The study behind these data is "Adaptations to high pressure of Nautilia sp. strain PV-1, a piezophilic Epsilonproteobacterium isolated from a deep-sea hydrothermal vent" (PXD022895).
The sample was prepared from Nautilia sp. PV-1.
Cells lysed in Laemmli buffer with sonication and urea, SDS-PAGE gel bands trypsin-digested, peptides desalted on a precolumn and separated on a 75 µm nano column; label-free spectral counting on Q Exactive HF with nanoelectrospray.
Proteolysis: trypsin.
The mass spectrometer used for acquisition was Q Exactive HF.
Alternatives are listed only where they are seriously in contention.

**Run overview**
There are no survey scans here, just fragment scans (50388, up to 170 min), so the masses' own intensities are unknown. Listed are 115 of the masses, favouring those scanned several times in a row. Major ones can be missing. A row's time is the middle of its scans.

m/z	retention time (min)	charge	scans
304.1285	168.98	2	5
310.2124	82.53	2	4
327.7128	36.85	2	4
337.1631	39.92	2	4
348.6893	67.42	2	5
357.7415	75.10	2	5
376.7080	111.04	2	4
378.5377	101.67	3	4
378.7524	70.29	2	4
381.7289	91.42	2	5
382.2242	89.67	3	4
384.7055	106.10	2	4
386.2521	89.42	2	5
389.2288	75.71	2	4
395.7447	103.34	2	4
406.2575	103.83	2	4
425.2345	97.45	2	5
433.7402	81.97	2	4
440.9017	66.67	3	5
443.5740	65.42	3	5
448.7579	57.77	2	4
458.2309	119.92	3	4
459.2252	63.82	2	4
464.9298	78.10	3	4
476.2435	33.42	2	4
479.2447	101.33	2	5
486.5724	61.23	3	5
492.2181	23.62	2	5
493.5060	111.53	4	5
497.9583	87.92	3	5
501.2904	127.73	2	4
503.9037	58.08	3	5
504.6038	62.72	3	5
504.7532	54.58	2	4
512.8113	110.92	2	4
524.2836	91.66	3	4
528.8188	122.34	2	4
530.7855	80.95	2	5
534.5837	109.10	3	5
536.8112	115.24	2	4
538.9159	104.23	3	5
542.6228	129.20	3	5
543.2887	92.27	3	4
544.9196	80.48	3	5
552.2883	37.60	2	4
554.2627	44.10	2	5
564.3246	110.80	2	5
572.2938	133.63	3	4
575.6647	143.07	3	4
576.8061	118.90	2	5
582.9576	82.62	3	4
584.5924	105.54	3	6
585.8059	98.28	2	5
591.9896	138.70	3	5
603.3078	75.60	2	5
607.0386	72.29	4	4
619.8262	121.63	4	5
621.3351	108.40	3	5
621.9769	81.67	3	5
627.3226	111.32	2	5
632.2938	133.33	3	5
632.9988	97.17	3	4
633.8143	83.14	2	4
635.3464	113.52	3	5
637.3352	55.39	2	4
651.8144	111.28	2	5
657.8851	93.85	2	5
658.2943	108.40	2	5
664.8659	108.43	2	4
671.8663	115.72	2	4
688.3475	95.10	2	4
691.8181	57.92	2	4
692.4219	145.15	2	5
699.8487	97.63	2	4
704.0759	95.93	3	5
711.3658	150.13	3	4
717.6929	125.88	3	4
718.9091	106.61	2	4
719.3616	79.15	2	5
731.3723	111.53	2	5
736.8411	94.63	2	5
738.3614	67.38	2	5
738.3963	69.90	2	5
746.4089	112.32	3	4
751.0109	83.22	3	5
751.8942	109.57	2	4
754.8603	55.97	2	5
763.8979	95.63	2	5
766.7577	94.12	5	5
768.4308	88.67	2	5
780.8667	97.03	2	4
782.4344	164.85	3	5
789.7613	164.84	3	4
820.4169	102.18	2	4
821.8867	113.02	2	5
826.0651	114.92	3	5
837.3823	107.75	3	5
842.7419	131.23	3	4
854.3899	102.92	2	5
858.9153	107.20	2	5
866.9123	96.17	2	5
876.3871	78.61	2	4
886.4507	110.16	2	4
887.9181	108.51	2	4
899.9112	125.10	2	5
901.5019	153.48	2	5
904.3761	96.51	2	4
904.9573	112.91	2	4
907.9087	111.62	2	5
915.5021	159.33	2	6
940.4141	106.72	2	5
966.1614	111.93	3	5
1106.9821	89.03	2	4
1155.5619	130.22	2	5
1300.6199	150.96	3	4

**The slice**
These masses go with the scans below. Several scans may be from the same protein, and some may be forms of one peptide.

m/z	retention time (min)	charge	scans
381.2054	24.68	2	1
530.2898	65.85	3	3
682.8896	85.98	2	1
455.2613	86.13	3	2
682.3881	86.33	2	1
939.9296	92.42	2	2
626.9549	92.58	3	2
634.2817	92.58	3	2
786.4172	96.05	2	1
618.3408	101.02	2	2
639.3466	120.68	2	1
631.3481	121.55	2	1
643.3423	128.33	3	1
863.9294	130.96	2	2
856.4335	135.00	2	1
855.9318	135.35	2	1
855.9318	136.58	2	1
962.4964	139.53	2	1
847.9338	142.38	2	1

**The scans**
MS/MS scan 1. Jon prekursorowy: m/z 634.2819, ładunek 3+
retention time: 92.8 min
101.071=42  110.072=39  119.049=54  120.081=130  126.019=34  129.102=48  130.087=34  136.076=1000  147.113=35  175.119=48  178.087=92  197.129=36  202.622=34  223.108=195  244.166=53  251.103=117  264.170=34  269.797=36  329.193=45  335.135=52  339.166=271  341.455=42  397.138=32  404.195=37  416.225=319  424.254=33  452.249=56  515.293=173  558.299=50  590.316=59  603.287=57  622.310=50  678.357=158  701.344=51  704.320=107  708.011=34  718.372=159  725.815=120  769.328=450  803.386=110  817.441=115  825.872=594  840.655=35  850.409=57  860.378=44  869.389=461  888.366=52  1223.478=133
Putative peptide: YSISNTAEYGDYVSGPR with a sodium ion in place of a proton (+21.982 Da) (unlocalised)
Estimated confidence: good
Also possible: none close
Assignments: 136.076 is imm Y | 175.119 is y1 | 223.108 is a2 | 251.103 is b2 | 329.193 is y3 | 416.225 is y4 | 515.293 is y5 | 678.357 is y6 | 725.815 is y13++ | 769.328 is y14++ | 825.872 is y15++ | 850.409 is y8 | 860.378 is y16-H2O++ | 869.389 is y16++ | 888.366 is b8 | 1223.478 is b11

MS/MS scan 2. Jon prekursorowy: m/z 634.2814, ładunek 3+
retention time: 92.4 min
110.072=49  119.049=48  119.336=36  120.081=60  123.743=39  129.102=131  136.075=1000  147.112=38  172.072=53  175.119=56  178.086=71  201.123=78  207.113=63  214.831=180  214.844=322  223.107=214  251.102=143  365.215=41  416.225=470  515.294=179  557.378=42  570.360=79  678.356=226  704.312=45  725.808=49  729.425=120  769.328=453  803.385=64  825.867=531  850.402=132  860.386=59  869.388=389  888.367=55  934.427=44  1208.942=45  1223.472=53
Same precursor as scan 1 and at about the same time. Recurring here: that scan's y4, y5, y6, y8, y13++, y14++, y15++ and y16++.
Putative peptide: YSISNTAEYGDYVSGPR + a sodium ion in place of a proton (+21.982 Da) (site open)
Estimated confidence: good
Also possible: none close
Assignments: 136.075 is imm Y | 175.119 is y1 | 201.123 is internal SI | 223.107 is a2 | 251.102 is b2 | 416.225 is y4 | 515.294 is y5 | 678.356 is y6 | 725.808 is y13++ | 769.328 is y14++ | 825.867 is y15++ | 850.402 is y8 | 860.386 is y16-H2O++ | 869.388 is y16++ | 888.367 is b8 | 1223.472 is b11

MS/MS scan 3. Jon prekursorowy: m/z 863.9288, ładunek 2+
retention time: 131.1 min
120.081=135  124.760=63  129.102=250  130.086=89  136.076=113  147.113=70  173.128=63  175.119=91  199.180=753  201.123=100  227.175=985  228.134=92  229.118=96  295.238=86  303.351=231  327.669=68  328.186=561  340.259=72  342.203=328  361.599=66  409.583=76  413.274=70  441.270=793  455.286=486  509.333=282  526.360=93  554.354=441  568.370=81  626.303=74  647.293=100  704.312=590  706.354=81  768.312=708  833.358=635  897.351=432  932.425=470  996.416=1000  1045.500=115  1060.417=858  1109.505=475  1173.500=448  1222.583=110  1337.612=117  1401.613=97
Putative peptide: LIVDLLYEGGM(+15.99)ANM(+15.99)R
Estimated confidence: firm
Also possible: none close
Assignments: 136.076 is imm Y | 175.119 is y1 | 199.180 is a2 | 201.123 is internal DL-CO | 227.175 is b2 | 229.118 is internal DL | 328.186 is internal IVD | 342.203 is internal DLL | 413.274 is a4 | 441.270 is b4 | 526.360 is a5 | 554.354 is b5 | 647.293 is y6-CH4SO | 704.312 is y7-CH4SO | 768.312 is y7 | 833.358 is y8-CH4SO | 897.351 is y8 | 996.416 is y9-CH4SO | 1060.417 is y9 | 1109.505 is y10-CH4SO | 1173.500 is y10 | 1222.583 is y11-CH4SO | 1337.612 is y12-CH4SO | 1401.613 is y12

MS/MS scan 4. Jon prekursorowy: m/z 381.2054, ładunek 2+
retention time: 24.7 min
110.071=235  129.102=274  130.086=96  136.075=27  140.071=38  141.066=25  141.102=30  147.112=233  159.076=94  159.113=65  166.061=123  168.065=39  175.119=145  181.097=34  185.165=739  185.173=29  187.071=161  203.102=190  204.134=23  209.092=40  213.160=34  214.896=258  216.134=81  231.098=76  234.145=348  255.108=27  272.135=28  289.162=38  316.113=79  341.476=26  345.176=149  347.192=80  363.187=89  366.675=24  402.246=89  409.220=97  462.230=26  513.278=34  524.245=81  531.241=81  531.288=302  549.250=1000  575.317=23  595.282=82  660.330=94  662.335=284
Putative peptide: VIGEESK
Estimated confidence: good
Also possible: none close
Assignments: 129.102 is y1-H2O | 130.086 is y1-NH3 | 147.112 is y1 | 159.076 is internal GE-CO | 185.165 is a2 | 187.071 is internal GE | 213.160 is b2 | 216.134 is y2-H2O | 234.145 is y2 | 316.113 is internal GEE | 345.176 is y3-H2O | 363.187 is y3 | 531.241 is y5-H2O | 549.250 is y5 | 662.335 is y6

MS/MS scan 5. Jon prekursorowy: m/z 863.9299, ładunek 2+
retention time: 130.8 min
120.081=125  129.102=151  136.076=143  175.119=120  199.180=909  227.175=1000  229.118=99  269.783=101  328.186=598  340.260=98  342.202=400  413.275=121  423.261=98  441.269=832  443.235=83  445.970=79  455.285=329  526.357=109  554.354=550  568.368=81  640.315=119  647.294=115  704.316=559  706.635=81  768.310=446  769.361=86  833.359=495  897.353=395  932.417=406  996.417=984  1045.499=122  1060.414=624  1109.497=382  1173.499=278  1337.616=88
The same precursor as scan 3 and at about the same time. Recurring here: that scan's b2, b4, b5, y1, y7, y8, y9 and y10.
Putative peptide: LIVDLLYEGGM(+15.99)ANM(+15.99)R
Estimated confidence: firm
Also possible: none close
Assignments: 136.076 is imm Y | 175.119 is y1 | 199.180 is a2 | 227.175 is b2 | 229.118 is internal DL | 328.186 is internal IVD | 342.202 is internal DLL | 413.275 is a4 | 423.261 is b4-H2O | 441.269 is b4 | 443.235 is y4-CH4SO | 526.357 is a5 | 554.354 is b5 | 647.294 is y6-CH4SO | 704.316 is y7-CH4SO | 768.310 is y7 | 833.359 is y8-CH4SO | 897.353 is y8 | 996.417 is y9-CH4SO | 1060.414 is y9 | 1109.497 is y10-CH4SO | 1173.499 is y10 | 1337.616 is y12-CH4SO

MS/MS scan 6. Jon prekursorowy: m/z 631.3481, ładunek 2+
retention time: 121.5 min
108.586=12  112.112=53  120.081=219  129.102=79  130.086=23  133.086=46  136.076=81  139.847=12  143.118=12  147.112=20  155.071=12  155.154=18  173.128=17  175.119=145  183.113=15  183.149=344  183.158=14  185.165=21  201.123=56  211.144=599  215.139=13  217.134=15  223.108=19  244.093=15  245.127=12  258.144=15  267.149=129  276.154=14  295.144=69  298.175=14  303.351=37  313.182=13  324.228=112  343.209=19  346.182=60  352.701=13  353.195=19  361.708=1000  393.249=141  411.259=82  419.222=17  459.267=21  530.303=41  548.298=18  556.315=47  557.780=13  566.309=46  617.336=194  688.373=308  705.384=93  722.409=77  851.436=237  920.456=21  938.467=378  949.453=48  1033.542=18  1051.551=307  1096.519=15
Putative peptide: (+26.02)-LALSYASAIGGGR
Estimated confidence: good
Also possible: none close
Assignments: 112.112 is a1 | 136.076 is imm Y | 173.128 is internal LS-CO | 175.119 is y1 | 183.113 is internal LS-H2O | 183.149 is a2 | 201.123 is internal LS | 211.144 is b2 | 324.228 is b3 | 346.182 is y4 | 393.249 is b4-H2O | 411.259 is b4 | 459.267 is y5 | 530.303 is y6 | 556.315 is b5-H2O | 617.336 is y7 | 688.373 is y8 | 851.436 is y9 | 920.456 is y10-H2O | 938.467 is y10 | 1033.542 is y11-H2O | 1051.551 is y11

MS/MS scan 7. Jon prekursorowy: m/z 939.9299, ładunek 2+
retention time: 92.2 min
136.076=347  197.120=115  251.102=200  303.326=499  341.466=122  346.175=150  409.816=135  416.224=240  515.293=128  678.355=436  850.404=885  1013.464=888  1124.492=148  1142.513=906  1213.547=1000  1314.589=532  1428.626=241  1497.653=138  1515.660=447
Compared with scan 2, the neutral mass is about 21.98 Da lighter. The peaks in common include that scan's b2, y4, y5, y6 and y8.
Putative peptide: YSISNTAEYGDYVSGPR
Estimated confidence: firm
Also possible: none close
Assignments: 136.076 is imm Y | 251.102 is b2 | 346.175 is b3-H2O | 416.224 is y4 | 515.293 is y5 | 678.355 is y6 | 850.404 is y8 | 1013.464 is y9 | 1124.492 is y10-H2O | 1142.513 is y10 | 1213.547 is y11 | 1314.589 is y12 | 1428.626 is y13 | 1497.653 is y14-H2O | 1515.660 is y14

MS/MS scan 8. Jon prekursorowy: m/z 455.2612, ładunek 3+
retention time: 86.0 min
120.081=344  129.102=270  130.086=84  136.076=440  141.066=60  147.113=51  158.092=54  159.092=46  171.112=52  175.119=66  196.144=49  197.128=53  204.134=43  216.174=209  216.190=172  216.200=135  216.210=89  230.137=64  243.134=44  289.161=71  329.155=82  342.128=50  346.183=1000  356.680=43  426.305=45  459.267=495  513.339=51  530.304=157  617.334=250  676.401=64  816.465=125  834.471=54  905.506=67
Against scan 6, this peptide measures about 102.08 Da heavier. The peaks in common include scan 6's y1, y4, y5, y6 and y7. Moved by the same mass: that scan's b3 to 426.305 (b4 here), b4 to 513.339 (b5 here).
Putative peptide: KLALSYASAIGGGR
Estimated confidence: firm
Also possible: none close
Assignments: 136.076 is imm Y | 158.092 is y1-NH3 | 171.112 is internal IG | 175.119 is y1 | 230.137 is y5++ | 289.161 is y3 | 329.155 is y4-NH3 | 346.183 is y4 | 426.305 is b4 | 459.267 is y5 | 513.339 is b5 | 530.304 is y6 | 617.334 is y7 | 676.401 is b6 | 816.465 is b8-H2O | 834.471 is b8 | 905.506 is b9

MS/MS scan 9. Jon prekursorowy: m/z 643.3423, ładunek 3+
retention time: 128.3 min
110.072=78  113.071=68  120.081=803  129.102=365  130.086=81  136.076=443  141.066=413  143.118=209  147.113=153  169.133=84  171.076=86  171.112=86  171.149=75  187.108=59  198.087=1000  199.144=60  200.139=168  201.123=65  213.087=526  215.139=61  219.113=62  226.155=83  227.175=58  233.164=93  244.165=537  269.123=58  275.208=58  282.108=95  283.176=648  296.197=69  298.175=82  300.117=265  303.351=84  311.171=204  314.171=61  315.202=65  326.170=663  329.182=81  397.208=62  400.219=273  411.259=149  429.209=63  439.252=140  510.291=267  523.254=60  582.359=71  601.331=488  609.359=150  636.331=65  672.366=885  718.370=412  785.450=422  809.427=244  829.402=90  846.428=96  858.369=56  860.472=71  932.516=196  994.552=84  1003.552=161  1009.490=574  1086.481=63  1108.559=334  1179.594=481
Putative peptide: (+26.02)-GGGIPDLIAVYQGGEEAKK
Estimated confidence: good
Also possible: none close
Assignments: 113.071 is a2 | 129.102 is y1-H2O | 130.086 is y1-NH3 | 136.076 is imm Y | 141.066 is b2 | 147.113 is y1 | 198.087 is b3 | 275.208 is y2 | 283.176 is a4 | 311.171 is b4 | 326.170 is internal IPD | 329.182 is internal EAK | 439.252 is internal IPDL | 510.291 is internal PDLIA | 523.254 is b6 | 609.359 is internal PDLIAV | 636.331 is b7 | 718.370 is y7 | 809.427 is y15++ | 829.402 is y8-NH3 | 846.428 is y8 | 1009.490 is y9 | 1108.559 is y10 | 1179.594 is y11

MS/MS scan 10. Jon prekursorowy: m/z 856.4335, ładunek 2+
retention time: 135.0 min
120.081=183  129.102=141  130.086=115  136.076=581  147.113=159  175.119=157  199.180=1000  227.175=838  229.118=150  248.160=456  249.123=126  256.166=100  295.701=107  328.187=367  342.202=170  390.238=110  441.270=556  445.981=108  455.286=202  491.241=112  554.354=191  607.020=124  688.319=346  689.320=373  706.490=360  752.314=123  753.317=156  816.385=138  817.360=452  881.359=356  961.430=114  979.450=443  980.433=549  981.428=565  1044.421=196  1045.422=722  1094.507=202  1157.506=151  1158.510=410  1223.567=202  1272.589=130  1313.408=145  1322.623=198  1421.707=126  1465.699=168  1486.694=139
Putative peptide: LIVDLLYEGGM(+15.99)ANMR isolated at M+1
Estimated confidence: good
Also possible: LIVDLLYEGGMANM(+15.99)R isolated at M+1, speculative
Same sequence; the site is what is uncertain.
Assignments (first sequence): 136.076 is imm Y | 175.119 is y1 | 199.180 is a2 | 227.175 is b2 | 328.187 is internal IVD | 342.202 is internal DLL | 390.238 is internal LLY | 441.270 is b4 | 491.241 is y4 | 554.354 is b5 | 688.319 is y7-CH4SO | 689.320 is y7-CH4SO isotope | 752.314 is y7 | 753.317 is y7 isotope | 817.360 is y8-CH4SO | 881.359 is y8 | 1044.421 is y9 | 1045.422 is y9 isotope | 1157.506 is y10 | 1158.510 is y10 isotope

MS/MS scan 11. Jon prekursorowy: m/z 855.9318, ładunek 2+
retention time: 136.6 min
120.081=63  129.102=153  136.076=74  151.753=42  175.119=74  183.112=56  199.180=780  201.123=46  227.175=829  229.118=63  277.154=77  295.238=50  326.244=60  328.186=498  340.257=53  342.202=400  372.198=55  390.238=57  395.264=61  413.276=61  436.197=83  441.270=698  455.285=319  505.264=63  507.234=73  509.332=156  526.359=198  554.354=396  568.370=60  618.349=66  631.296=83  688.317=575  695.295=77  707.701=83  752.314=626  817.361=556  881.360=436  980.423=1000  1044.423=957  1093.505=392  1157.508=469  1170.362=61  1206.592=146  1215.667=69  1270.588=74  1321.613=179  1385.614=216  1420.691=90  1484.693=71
Against scan 3, the neutral mass is about 15.99 Da lighter. Shared peaks include that scan's b2, b4, b5 and y1. Shifted by that mass: scan 3's y7 to 752.314, y8 to 881.360, y9 to 1044.423, y10 to 1157.508, y12 to 1385.614.
Putative peptide: LIVDLLYEGGMANM(+15.99)R
Estimated confidence: firm
Also possible: none close
Assignments: 136.076 is imm Y | 175.119 is y1 | 199.180 is a2 | 201.123 is internal DL-CO | 227.175 is b2 | 229.118 is internal DL | 277.154 is internal LY | 326.244 is b3 | 328.186 is internal IVD | 342.202 is internal DLL | 372.198 is y3-CH4SO | 390.238 is internal LLY | 413.276 is a4 | 436.197 is y3 | 441.270 is b4 | 505.264 is internal DLLY | 507.234 is y4 | 526.359 is a5 | 554.354 is b5 | 631.296 is y6-CH4SO | 688.317 is y7-CH4SO | 695.295 is y6 | 752.314 is y7 | 817.361 is y8-CH4SO | 881.360 is y8 | 980.423 is y9-CH4SO | 1044.423 is y9 | 1093.505 is y10-CH4SO | 1157.508 is y10 | 1206.592 is y11-CH4SO | 1270.588 is y11 | 1321.613 is y12-CH4SO | 1385.614 is y12 | 1420.691 is y13-CH4SO | 1484.693 is y13

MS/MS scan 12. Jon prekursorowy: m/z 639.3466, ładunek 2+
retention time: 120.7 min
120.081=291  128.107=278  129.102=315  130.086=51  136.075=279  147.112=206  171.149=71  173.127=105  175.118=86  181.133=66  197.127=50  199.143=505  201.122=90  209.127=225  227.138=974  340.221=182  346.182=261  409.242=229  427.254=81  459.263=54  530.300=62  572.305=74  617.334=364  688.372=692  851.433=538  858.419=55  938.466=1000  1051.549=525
Against scan 6, this peptide measures about 16.00 Da heavier. The peaks in common include scan 6's y4, y5, y6, y7, y8, y9, y10 and y11. Moved by the same mass: scan 6's b2 to 227.138, b3 to 340.221, b4 to 427.254.
Putative peptide: (+42.01)-LALSYASAIGGGR
Estimated confidence: good
Also possible: none close
Assignments: 128.107 is a1 | 136.075 is imm Y | 173.127 is internal LS-CO | 175.118 is y1 | 199.143 is a2 | 201.122 is internal LS | 209.127 is b2-H2O | 227.138 is b2 | 340.221 is b3 | 346.182 is y4 | 409.242 is b4-H2O | 427.254 is b4 | 459.263 is y5 | 530.300 is y6 | 572.305 is b5-H2O | 617.334 is y7 | 688.372 is y8 | 851.433 is y9 | 938.466 is y10 | 1051.549 is y11

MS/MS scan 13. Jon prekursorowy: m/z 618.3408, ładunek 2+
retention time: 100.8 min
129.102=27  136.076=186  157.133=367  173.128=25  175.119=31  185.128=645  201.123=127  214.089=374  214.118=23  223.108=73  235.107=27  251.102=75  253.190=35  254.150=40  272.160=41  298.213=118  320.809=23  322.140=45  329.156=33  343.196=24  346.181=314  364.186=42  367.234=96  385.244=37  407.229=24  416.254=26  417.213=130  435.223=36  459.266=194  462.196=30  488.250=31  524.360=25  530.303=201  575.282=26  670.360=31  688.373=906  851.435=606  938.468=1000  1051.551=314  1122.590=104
Compared with scan 6, the neutral mass is about 26.01 Da lighter. Shared peaks include scan 6's y1, y4, y5, y6, y8, y9, y10 and y11. Shifted by that mass: that scan's b2 to 185.128, b3 to 298.213, b4 to 385.244.
Putative peptide: LALSYASAIGGGR
Estimated confidence: firm
Also possible: none close
Assignments: 136.076 is imm Y | 157.133 is a2 | 173.128 is internal LS-CO | 175.119 is y1 | 185.128 is b2 | 201.123 is internal LS | 223.108 is internal SY-CO | 235.107 is internal YA | 251.102 is internal SY | 254.150 is internal ALS-H2O | 272.160 is internal ALS | 298.213 is b3 | 322.140 is internal SYA | 329.156 is y4-NH3 | 343.196 is internal ASAI | 346.181 is y4 | 364.186 is internal LSY | 367.234 is b4-H2O | 385.244 is b4 | 417.213 is y9-H2O++ | 435.223 is internal ALSY | 459.266 is y5 | 530.303 is y6 | 670.360 is y8-H2O | 688.373 is y8 | 851.435 is y9 | 938.468 is y10 | 1051.551 is y11 | 1122.590 is y12

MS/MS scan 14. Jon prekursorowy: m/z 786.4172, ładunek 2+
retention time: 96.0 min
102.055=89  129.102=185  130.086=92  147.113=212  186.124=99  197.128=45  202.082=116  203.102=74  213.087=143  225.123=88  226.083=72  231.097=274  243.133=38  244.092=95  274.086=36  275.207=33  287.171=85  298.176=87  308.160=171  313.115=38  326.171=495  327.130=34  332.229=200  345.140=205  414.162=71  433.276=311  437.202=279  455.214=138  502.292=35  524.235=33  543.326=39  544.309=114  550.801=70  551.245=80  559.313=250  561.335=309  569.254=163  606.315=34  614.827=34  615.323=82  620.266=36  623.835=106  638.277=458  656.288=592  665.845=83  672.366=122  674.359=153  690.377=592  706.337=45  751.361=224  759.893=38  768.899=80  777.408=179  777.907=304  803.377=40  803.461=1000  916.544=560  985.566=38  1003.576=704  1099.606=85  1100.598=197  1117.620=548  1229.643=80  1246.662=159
Putative peptide: (-17.03)-QLTENSLLEQTGKK
Estimated confidence: firm
Also possible: none close
Assignments: 102.055 is imm E | 129.102 is y1-H2O | 130.086 is y1-NH3 | 147.113 is y1 | 186.124 is internal GK | 197.128 is a2 | 202.082 is internal NS | 203.102 is internal TE-CO | 213.087 is internal TE-H2O | 225.123 is b2 | 226.083 is internal EN-H2O | 231.097 is internal TE | 243.133 is internal LE | 244.092 is internal EN | 275.207 is y2 | 287.171 is internal TGK | 298.176 is a3 | 308.160 is b3-H2O | 326.171 is b3 | 327.130 is internal TEN-H2O | 332.229 is y3 | 345.140 is internal TEN | 433.276 is y4 | 437.202 is b4-H2O | 455.214 is b4 | 502.292 is y9++ | 543.326 is y5-H2O | 544.309 is y5-NH3 | 550.801 is y10-NH3++ | 551.245 is b5-H2O | 559.313 is y10++ | 561.335 is y5 | 569.254 is b5 | 614.827 is y11-H2O++ | 615.323 is y11-NH3++ | 623.835 is y11++ | 638.277 is b6-H2O | 656.288 is b6 | 665.845 is y12-NH3++ | 672.366 is y6-H2O | 674.359 is y12++ | 690.377 is y6 | 751.361 is b7-H2O | 777.408 is parent-H2O++ | 777.907 is parent-NH3++ | 803.461 is y7 | 916.544 is y8 | 985.566 is y9-H2O | 1003.576 is y9 | 1099.606 is y10-H2O | 1100.598 is y10-NH3 | 1117.620 is y10 | 1229.643 is y11-NH3 | 1246.662 is y11

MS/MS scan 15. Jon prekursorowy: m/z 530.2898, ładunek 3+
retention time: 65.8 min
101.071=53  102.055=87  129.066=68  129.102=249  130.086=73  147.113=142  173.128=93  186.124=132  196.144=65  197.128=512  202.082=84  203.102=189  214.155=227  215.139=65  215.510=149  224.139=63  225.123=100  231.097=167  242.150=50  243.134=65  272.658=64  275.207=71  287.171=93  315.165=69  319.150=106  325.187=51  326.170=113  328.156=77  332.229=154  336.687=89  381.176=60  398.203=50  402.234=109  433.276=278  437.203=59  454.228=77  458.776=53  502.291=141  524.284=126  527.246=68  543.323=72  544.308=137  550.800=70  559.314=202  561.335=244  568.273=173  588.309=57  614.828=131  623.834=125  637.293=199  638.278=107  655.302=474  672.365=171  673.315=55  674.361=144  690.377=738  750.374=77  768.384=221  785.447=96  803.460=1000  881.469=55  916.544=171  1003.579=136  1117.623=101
Compared with scan 14, the neutral mass is about 17.03 Da heavier. The peaks in common include scan 14's y7, y8, y9, y9++, y10, y10++, y11++ and y12++. Shifted by that mass: scan 14's b2 to 242.150, b6 to 673.315.
Putative peptide: QLTENSLLEQTGKK
Estimated confidence: firm
Also possible: none close
Assignments: 101.071 is a1 | 102.055 is imm E | 129.102 is y1-H2O | 130.086 is y1-NH3 | 147.113 is y1 | 186.124 is internal GK | 197.128 is internal LT-H2O | 202.082 is internal NS | 203.102 is internal TE-CO | 214.155 is a2 | 215.139 is internal LT | 224.139 is b2-H2O | 225.123 is b2-NH3 | 231.097 is internal TE | 242.150 is b2 | 243.134 is internal LE | 272.658 is y5-NH3++ | 275.207 is y2 | 287.171 is internal TGK | 315.165 is internal NSL | 325.187 is b3-H2O | 326.170 is b3-NH3 | 332.229 is y3 | 336.687 is y6-H2O++ | 402.234 is y7++ | 433.276 is y4 | 454.228 is b4-H2O | 458.776 is y8++ | 502.291 is y9++ | 524.284 is parent-H2O+++ | 543.323 is y5-H2O | 544.308 is y5-NH3 | 550.800 is y10-NH3++ | 559.314 is y10++ | 561.335 is y5 | 568.273 is b5-H2O | 614.828 is y11-H2O++ | 623.834 is y11++ | 655.302 is b6-H2O | 672.365 is y6-H2O | 673.315 is b6 | 674.361 is y12++ | 690.377 is y6 | 768.384 is b7-H2O | 785.447 is y7-H2O | 803.460 is y7 | 881.469 is b8-H2O | 916.544 is y8 | 1003.579 is y9 | 1117.623 is y10

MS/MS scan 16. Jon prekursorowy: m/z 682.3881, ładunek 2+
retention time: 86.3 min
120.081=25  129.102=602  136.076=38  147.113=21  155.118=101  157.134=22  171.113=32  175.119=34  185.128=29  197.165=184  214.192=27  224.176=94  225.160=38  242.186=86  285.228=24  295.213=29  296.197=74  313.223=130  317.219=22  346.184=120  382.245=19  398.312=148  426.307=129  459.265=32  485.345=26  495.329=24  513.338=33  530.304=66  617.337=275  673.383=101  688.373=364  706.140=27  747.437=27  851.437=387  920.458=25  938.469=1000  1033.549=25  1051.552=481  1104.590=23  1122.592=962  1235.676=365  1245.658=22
Same neutral mass as scan 8, at another charge and at about the same time. Recurring here: that scan's b4, b5, y1, y4, y5, y6 and y7.
Putative peptide: KLALSYASAIGGGR
Estimated confidence: firm
Also possible: none close
Assignments: 136.076 is imm Y | 157.134 is internal LA-CO | 171.113 is internal IG | 175.119 is y1 | 185.128 is internal LA | 214.192 is a2 | 224.176 is b2-H2O | 225.160 is b2-NH3 | 242.186 is b2 | 285.228 is a3 | 295.213 is b3-H2O | 296.197 is b3-NH3 | 313.223 is b3 | 346.184 is y4 | 398.312 is a4 | 426.307 is b4 | 459.265 is y5 | 485.345 is a5 | 495.329 is b5-H2O | 513.338 is b5 | 530.304 is y6 | 617.337 is y7 | 673.383 is parent-H2O++ | 688.373 is y8 | 747.437 is b7 | 851.437 is y9 | 920.458 is y10-H2O | 938.469 is y10 | 1033.549 is y11-H2O | 1051.552 is y11 | 1122.592 is y12 | 1235.676 is y13

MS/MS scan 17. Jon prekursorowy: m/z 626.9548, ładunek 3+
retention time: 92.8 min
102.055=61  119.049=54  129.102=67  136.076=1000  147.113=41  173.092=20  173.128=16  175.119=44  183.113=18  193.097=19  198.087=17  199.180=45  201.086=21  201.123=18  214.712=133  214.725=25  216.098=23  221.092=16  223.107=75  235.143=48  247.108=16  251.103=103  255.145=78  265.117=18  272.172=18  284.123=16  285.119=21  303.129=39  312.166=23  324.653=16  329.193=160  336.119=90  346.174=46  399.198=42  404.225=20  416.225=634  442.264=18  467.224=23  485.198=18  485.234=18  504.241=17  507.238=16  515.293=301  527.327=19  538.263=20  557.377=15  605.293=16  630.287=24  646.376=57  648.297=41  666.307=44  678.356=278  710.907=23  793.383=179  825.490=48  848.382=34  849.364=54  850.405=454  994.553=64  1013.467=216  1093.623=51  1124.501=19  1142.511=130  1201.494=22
The same neutral mass as scan 7, in a different charge state. Recurring here: scan 7's b2, y4, y5, y6, y8, y9 and y10.
Putative peptide: YSISNTAEYGDYVSGPR
Estimated confidence: firm
Also possible: none close
Assignments: 102.055 is imm E | 136.076 is imm Y | 173.092 is internal TA | 173.128 is internal SI-CO | 175.119 is y1 | 183.113 is internal SI-H2O | 193.097 is internal YG-CO | 198.087 is internal NT-H2O | 201.086 is internal AE | 201.123 is internal SI | 216.098 is internal NT | 221.092 is internal YG | 223.107 is a2 | 251.103 is b2 | 255.145 is y2-NH3 | 272.172 is y2 | 285.119 is internal SNT-H2O | 303.129 is internal SNT | 312.166 is y3-NH3 | 329.193 is y3 | 336.119 is internal YGD | 346.174 is b3-H2O | 399.198 is y4-NH3 | 416.225 is y4 | 507.238 is y9++ | 515.293 is y5 | 648.297 is b6-H2O | 666.307 is b6 | 678.356 is y6 | 793.383 is y7 | 848.382 is b8-H2O | 849.364 is b8-NH3 | 850.405 is y8 | 1013.467 is y9 | 1124.501 is y10-H2O | 1142.511 is y10 | 1201.494 is b11

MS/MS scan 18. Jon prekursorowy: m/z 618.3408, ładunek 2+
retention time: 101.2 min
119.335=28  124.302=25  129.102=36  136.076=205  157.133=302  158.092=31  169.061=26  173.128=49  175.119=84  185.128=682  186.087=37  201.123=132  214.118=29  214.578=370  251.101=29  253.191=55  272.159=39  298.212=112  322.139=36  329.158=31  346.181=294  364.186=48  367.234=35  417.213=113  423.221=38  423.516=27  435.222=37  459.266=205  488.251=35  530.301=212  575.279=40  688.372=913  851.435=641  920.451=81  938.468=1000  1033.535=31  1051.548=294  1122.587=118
The same precursor as scan 13 and at about the same time. Shared peaks include scan 13's y4, y5, y6, y8, y9, y10, y11 and y12.
Putative peptide: LALSYASAIGGGR
Estimated confidence: firm
Also possible: none close
Assignments: 136.076 is imm Y | 157.133 is a2 | 158.092 is y1-NH3 | 173.128 is internal LS-CO | 175.119 is y1 | 185.128 is b2 | 201.123 is internal LS | 251.101 is internal SY | 272.159 is internal ALS | 298.212 is b3 | 322.139 is internal SYA | 329.158 is y4-NH3 | 346.181 is y4 | 364.186 is internal LSY | 367.234 is b4-H2O | 417.213 is y9-H2O++ | 435.222 is internal ALSY | 459.266 is y5 | 530.301 is y6 | 688.372 is y8 | 851.435 is y9 | 920.451 is y10-H2O | 938.468 is y10 | 1033.535 is y11-H2O | 1051.548 is y11 | 1122.587 is y12

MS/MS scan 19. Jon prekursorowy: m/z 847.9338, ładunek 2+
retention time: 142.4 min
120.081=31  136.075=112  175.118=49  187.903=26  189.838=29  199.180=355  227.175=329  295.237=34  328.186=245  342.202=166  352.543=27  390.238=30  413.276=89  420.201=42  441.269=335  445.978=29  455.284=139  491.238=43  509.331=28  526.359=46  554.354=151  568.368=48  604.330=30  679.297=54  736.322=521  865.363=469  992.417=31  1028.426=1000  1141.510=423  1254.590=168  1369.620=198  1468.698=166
Compared with scan 11, the neutral mass is about 16.00 Da lighter. Recurring here: scan 11's b2, b4, b5 and y1. Shifted by that mass: scan 11's y3 to 420.201, y4 to 491.238, y6 to 679.297, y7 to 736.322, y8 to 865.363.
Putative peptide: LIVDLLYEGGMANMR
Estimated confidence: firm
Also possible: none close
Assignments: 136.075 is imm Y | 175.118 is y1 | 199.180 is a2 | 227.175 is b2 | 328.186 is internal IVD | 342.202 is internal DLL | 390.238 is internal LLY | 413.276 is a4 | 420.201 is y3 | 441.269 is b4 | 491.238 is y4 | 526.359 is a5 | 554.354 is b5 | 679.297 is y6 | 736.322 is y7 | 865.363 is y8 | 1028.426 is y9 | 1141.510 is y10 | 1254.590 is y11 | 1369.620 is y12 | 1468.698 is y13

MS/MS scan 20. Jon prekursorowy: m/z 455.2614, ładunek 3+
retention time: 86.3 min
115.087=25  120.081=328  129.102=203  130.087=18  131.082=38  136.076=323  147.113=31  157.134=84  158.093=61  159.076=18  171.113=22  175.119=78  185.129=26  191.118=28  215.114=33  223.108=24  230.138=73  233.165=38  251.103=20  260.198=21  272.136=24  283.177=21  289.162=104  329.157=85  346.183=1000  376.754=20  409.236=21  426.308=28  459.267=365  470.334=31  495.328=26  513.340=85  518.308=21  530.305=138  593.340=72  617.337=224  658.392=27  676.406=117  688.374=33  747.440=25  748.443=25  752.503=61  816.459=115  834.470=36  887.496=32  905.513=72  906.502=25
The same precursor as scan 8 and at about the same time. Recurring here: scan 8's b9, y1, y3, y4, y5, y5++, y6 and y7.
Putative peptide: KLALSYASAIGGGR
Estimated confidence: firm
Also possible: none close
Assignments: 131.082 is internal AS-CO | 136.076 is imm Y | 157.134 is internal LA-CO | 158.093 is y1-NH3 | 159.076 is internal AS | 171.113 is internal IG | 175.119 is y1 | 185.129 is internal LA | 215.114 is y2-NH3 | 223.108 is internal SY-CO | 230.138 is y5++ | 251.103 is internal SY | 272.136 is y3-NH3 | 289.162 is y3 | 329.157 is y4-NH3 | 346.183 is y4 | 426.308 is b4 | 459.267 is y5 | 495.328 is b5-H2O | 513.340 is b5 | 530.305 is y6 | 617.337 is y7 | 658.392 is b6-H2O | 676.406 is b6 | 688.374 is y8 | 747.440 is b7 | 816.459 is b8-H2O | 834.470 is b8 | 887.496 is b9-H2O | 905.513 is b9

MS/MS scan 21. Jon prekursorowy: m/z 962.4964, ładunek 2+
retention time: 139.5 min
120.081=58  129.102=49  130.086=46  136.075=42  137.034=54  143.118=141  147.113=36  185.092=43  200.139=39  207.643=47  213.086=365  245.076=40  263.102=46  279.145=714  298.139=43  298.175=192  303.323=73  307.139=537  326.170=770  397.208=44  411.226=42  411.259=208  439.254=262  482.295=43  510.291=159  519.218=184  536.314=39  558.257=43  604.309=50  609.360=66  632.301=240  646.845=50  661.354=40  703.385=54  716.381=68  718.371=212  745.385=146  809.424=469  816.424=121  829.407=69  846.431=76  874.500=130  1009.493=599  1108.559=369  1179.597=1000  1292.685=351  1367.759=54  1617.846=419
Putative peptide: none found

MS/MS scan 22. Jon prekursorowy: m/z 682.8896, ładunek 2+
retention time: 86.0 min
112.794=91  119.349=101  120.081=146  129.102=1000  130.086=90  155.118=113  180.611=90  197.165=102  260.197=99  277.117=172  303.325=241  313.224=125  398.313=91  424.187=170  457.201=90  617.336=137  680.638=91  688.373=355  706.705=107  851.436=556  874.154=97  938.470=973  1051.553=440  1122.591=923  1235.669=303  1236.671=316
Putative peptide: KLALSYASAIGGGR isolated at M+1
Estimated confidence: firm
Also possible: none close
Assignments: 313.224 is b3 | 617.336 is y7 | 688.373 is y8 | 851.436 is y9 | 938.470 is y10 | 1051.553 is y11 | 1122.591 is y12 | 1235.669 is y13 | 1236.671 is y13 isotope

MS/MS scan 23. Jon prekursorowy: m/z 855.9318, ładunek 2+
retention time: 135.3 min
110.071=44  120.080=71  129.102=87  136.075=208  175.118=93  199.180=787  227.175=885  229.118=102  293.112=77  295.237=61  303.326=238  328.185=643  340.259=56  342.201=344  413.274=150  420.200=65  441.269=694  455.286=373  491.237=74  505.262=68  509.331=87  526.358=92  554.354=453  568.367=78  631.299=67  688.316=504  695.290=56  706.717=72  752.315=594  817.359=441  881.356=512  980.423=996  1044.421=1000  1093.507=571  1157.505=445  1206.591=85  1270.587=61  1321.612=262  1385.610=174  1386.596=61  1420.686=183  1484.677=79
The same precursor as scan 11. A modification may sit on another residue here, which would move the fragments between the two sites. Recurring here: scan 11's y6, y7, y8, y9, y10, y11, y12 and y13.
Putative peptide: LIVDLLYEGGM(+15.99)ANMR
Estimated confidence: good
Also possible: none close
Assignments: 136.075 is imm Y | 175.118 is y1 | 199.180 is a2 | 227.175 is b2 | 229.118 is internal DL | 293.112 is internal YE | 328.185 is internal IVD | 342.201 is internal DLL | 413.274 is a4 | 420.200 is y3 | 441.269 is b4 | 491.237 is y4 | 505.262 is internal DLLY | 526.358 is a5 | 554.354 is b5 | 631.299 is y6-CH4SO | 688.316 is y7-CH4SO | 695.290 is y6 | 752.315 is y7 | 817.359 is y8-CH4SO | 881.356 is y8 | 980.423 is y9-CH4SO | 1044.421 is y9 | 1093.507 is y10-CH4SO | 1157.505 is y10 | 1206.591 is y11-CH4SO | 1270.587 is y11 | 1321.612 is y12-CH4SO | 1385.610 is y12 | 1420.686 is y13-CH4SO | 1484.677 is y13

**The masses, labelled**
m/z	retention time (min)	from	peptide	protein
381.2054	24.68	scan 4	VIGEESK	ilvC
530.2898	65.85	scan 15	QLTENSLLEQTGKK	ilvC
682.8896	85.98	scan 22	KLALSYASAIGGGR isolated at M+1	ilvC
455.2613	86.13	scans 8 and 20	KLALSYASAIGGGR	ilvC
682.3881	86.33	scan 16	KLALSYASAIGGGR	ilvC
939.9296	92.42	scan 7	YSISNTAEYGDYVSGPR	ilvC
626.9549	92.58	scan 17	YSISNTAEYGDYVSGPR	ilvC
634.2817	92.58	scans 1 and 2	YSISNTAEYGDYVSGPR + a sodium ion in place of a proton (+21.982 Da) (site open)	ilvC
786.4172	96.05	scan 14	(-17.03)-QLTENSLLEQTGKK	ilvC
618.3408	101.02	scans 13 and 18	LALSYASAIGGGR	ilvC
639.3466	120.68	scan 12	(+42.01)-LALSYASAIGGGR	ilvC
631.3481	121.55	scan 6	(+26.02)-LALSYASAIGGGR	ilvC
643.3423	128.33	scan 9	(+26.02)-GGGIPDLIAVYQGGEEAKK	ilvC
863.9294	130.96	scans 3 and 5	LIVDLLYEGGM(+15.99)ANM(+15.99)R	ilvC
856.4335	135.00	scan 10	LIVDLLYEGGM(+15.99)ANMR isolated at M+1 (site uncertain)	ilvC
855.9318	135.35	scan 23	LIVDLLYEGGM(+15.99)ANMR	ilvC
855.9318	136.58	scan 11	LIVDLLYEGGMANM(+15.99)R	ilvC
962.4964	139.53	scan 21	not assigned	-
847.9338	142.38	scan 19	LIVDLLYEGGMANMR	ilvC

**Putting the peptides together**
- Scans 1, 2, 3, 4, 5, 6, 7, 8, 9, 10, 11, 12, 13, 14, 15, 16, 17, 18, 19, 20, 22 and 23: 7 peptides of Ketol-acid reductoisomerase (NADP(+)) (ilvC, B9LA88, Nautilia profundicola). These scans cover residues 145-176, 234-272 and 307-320 of its 339 residues.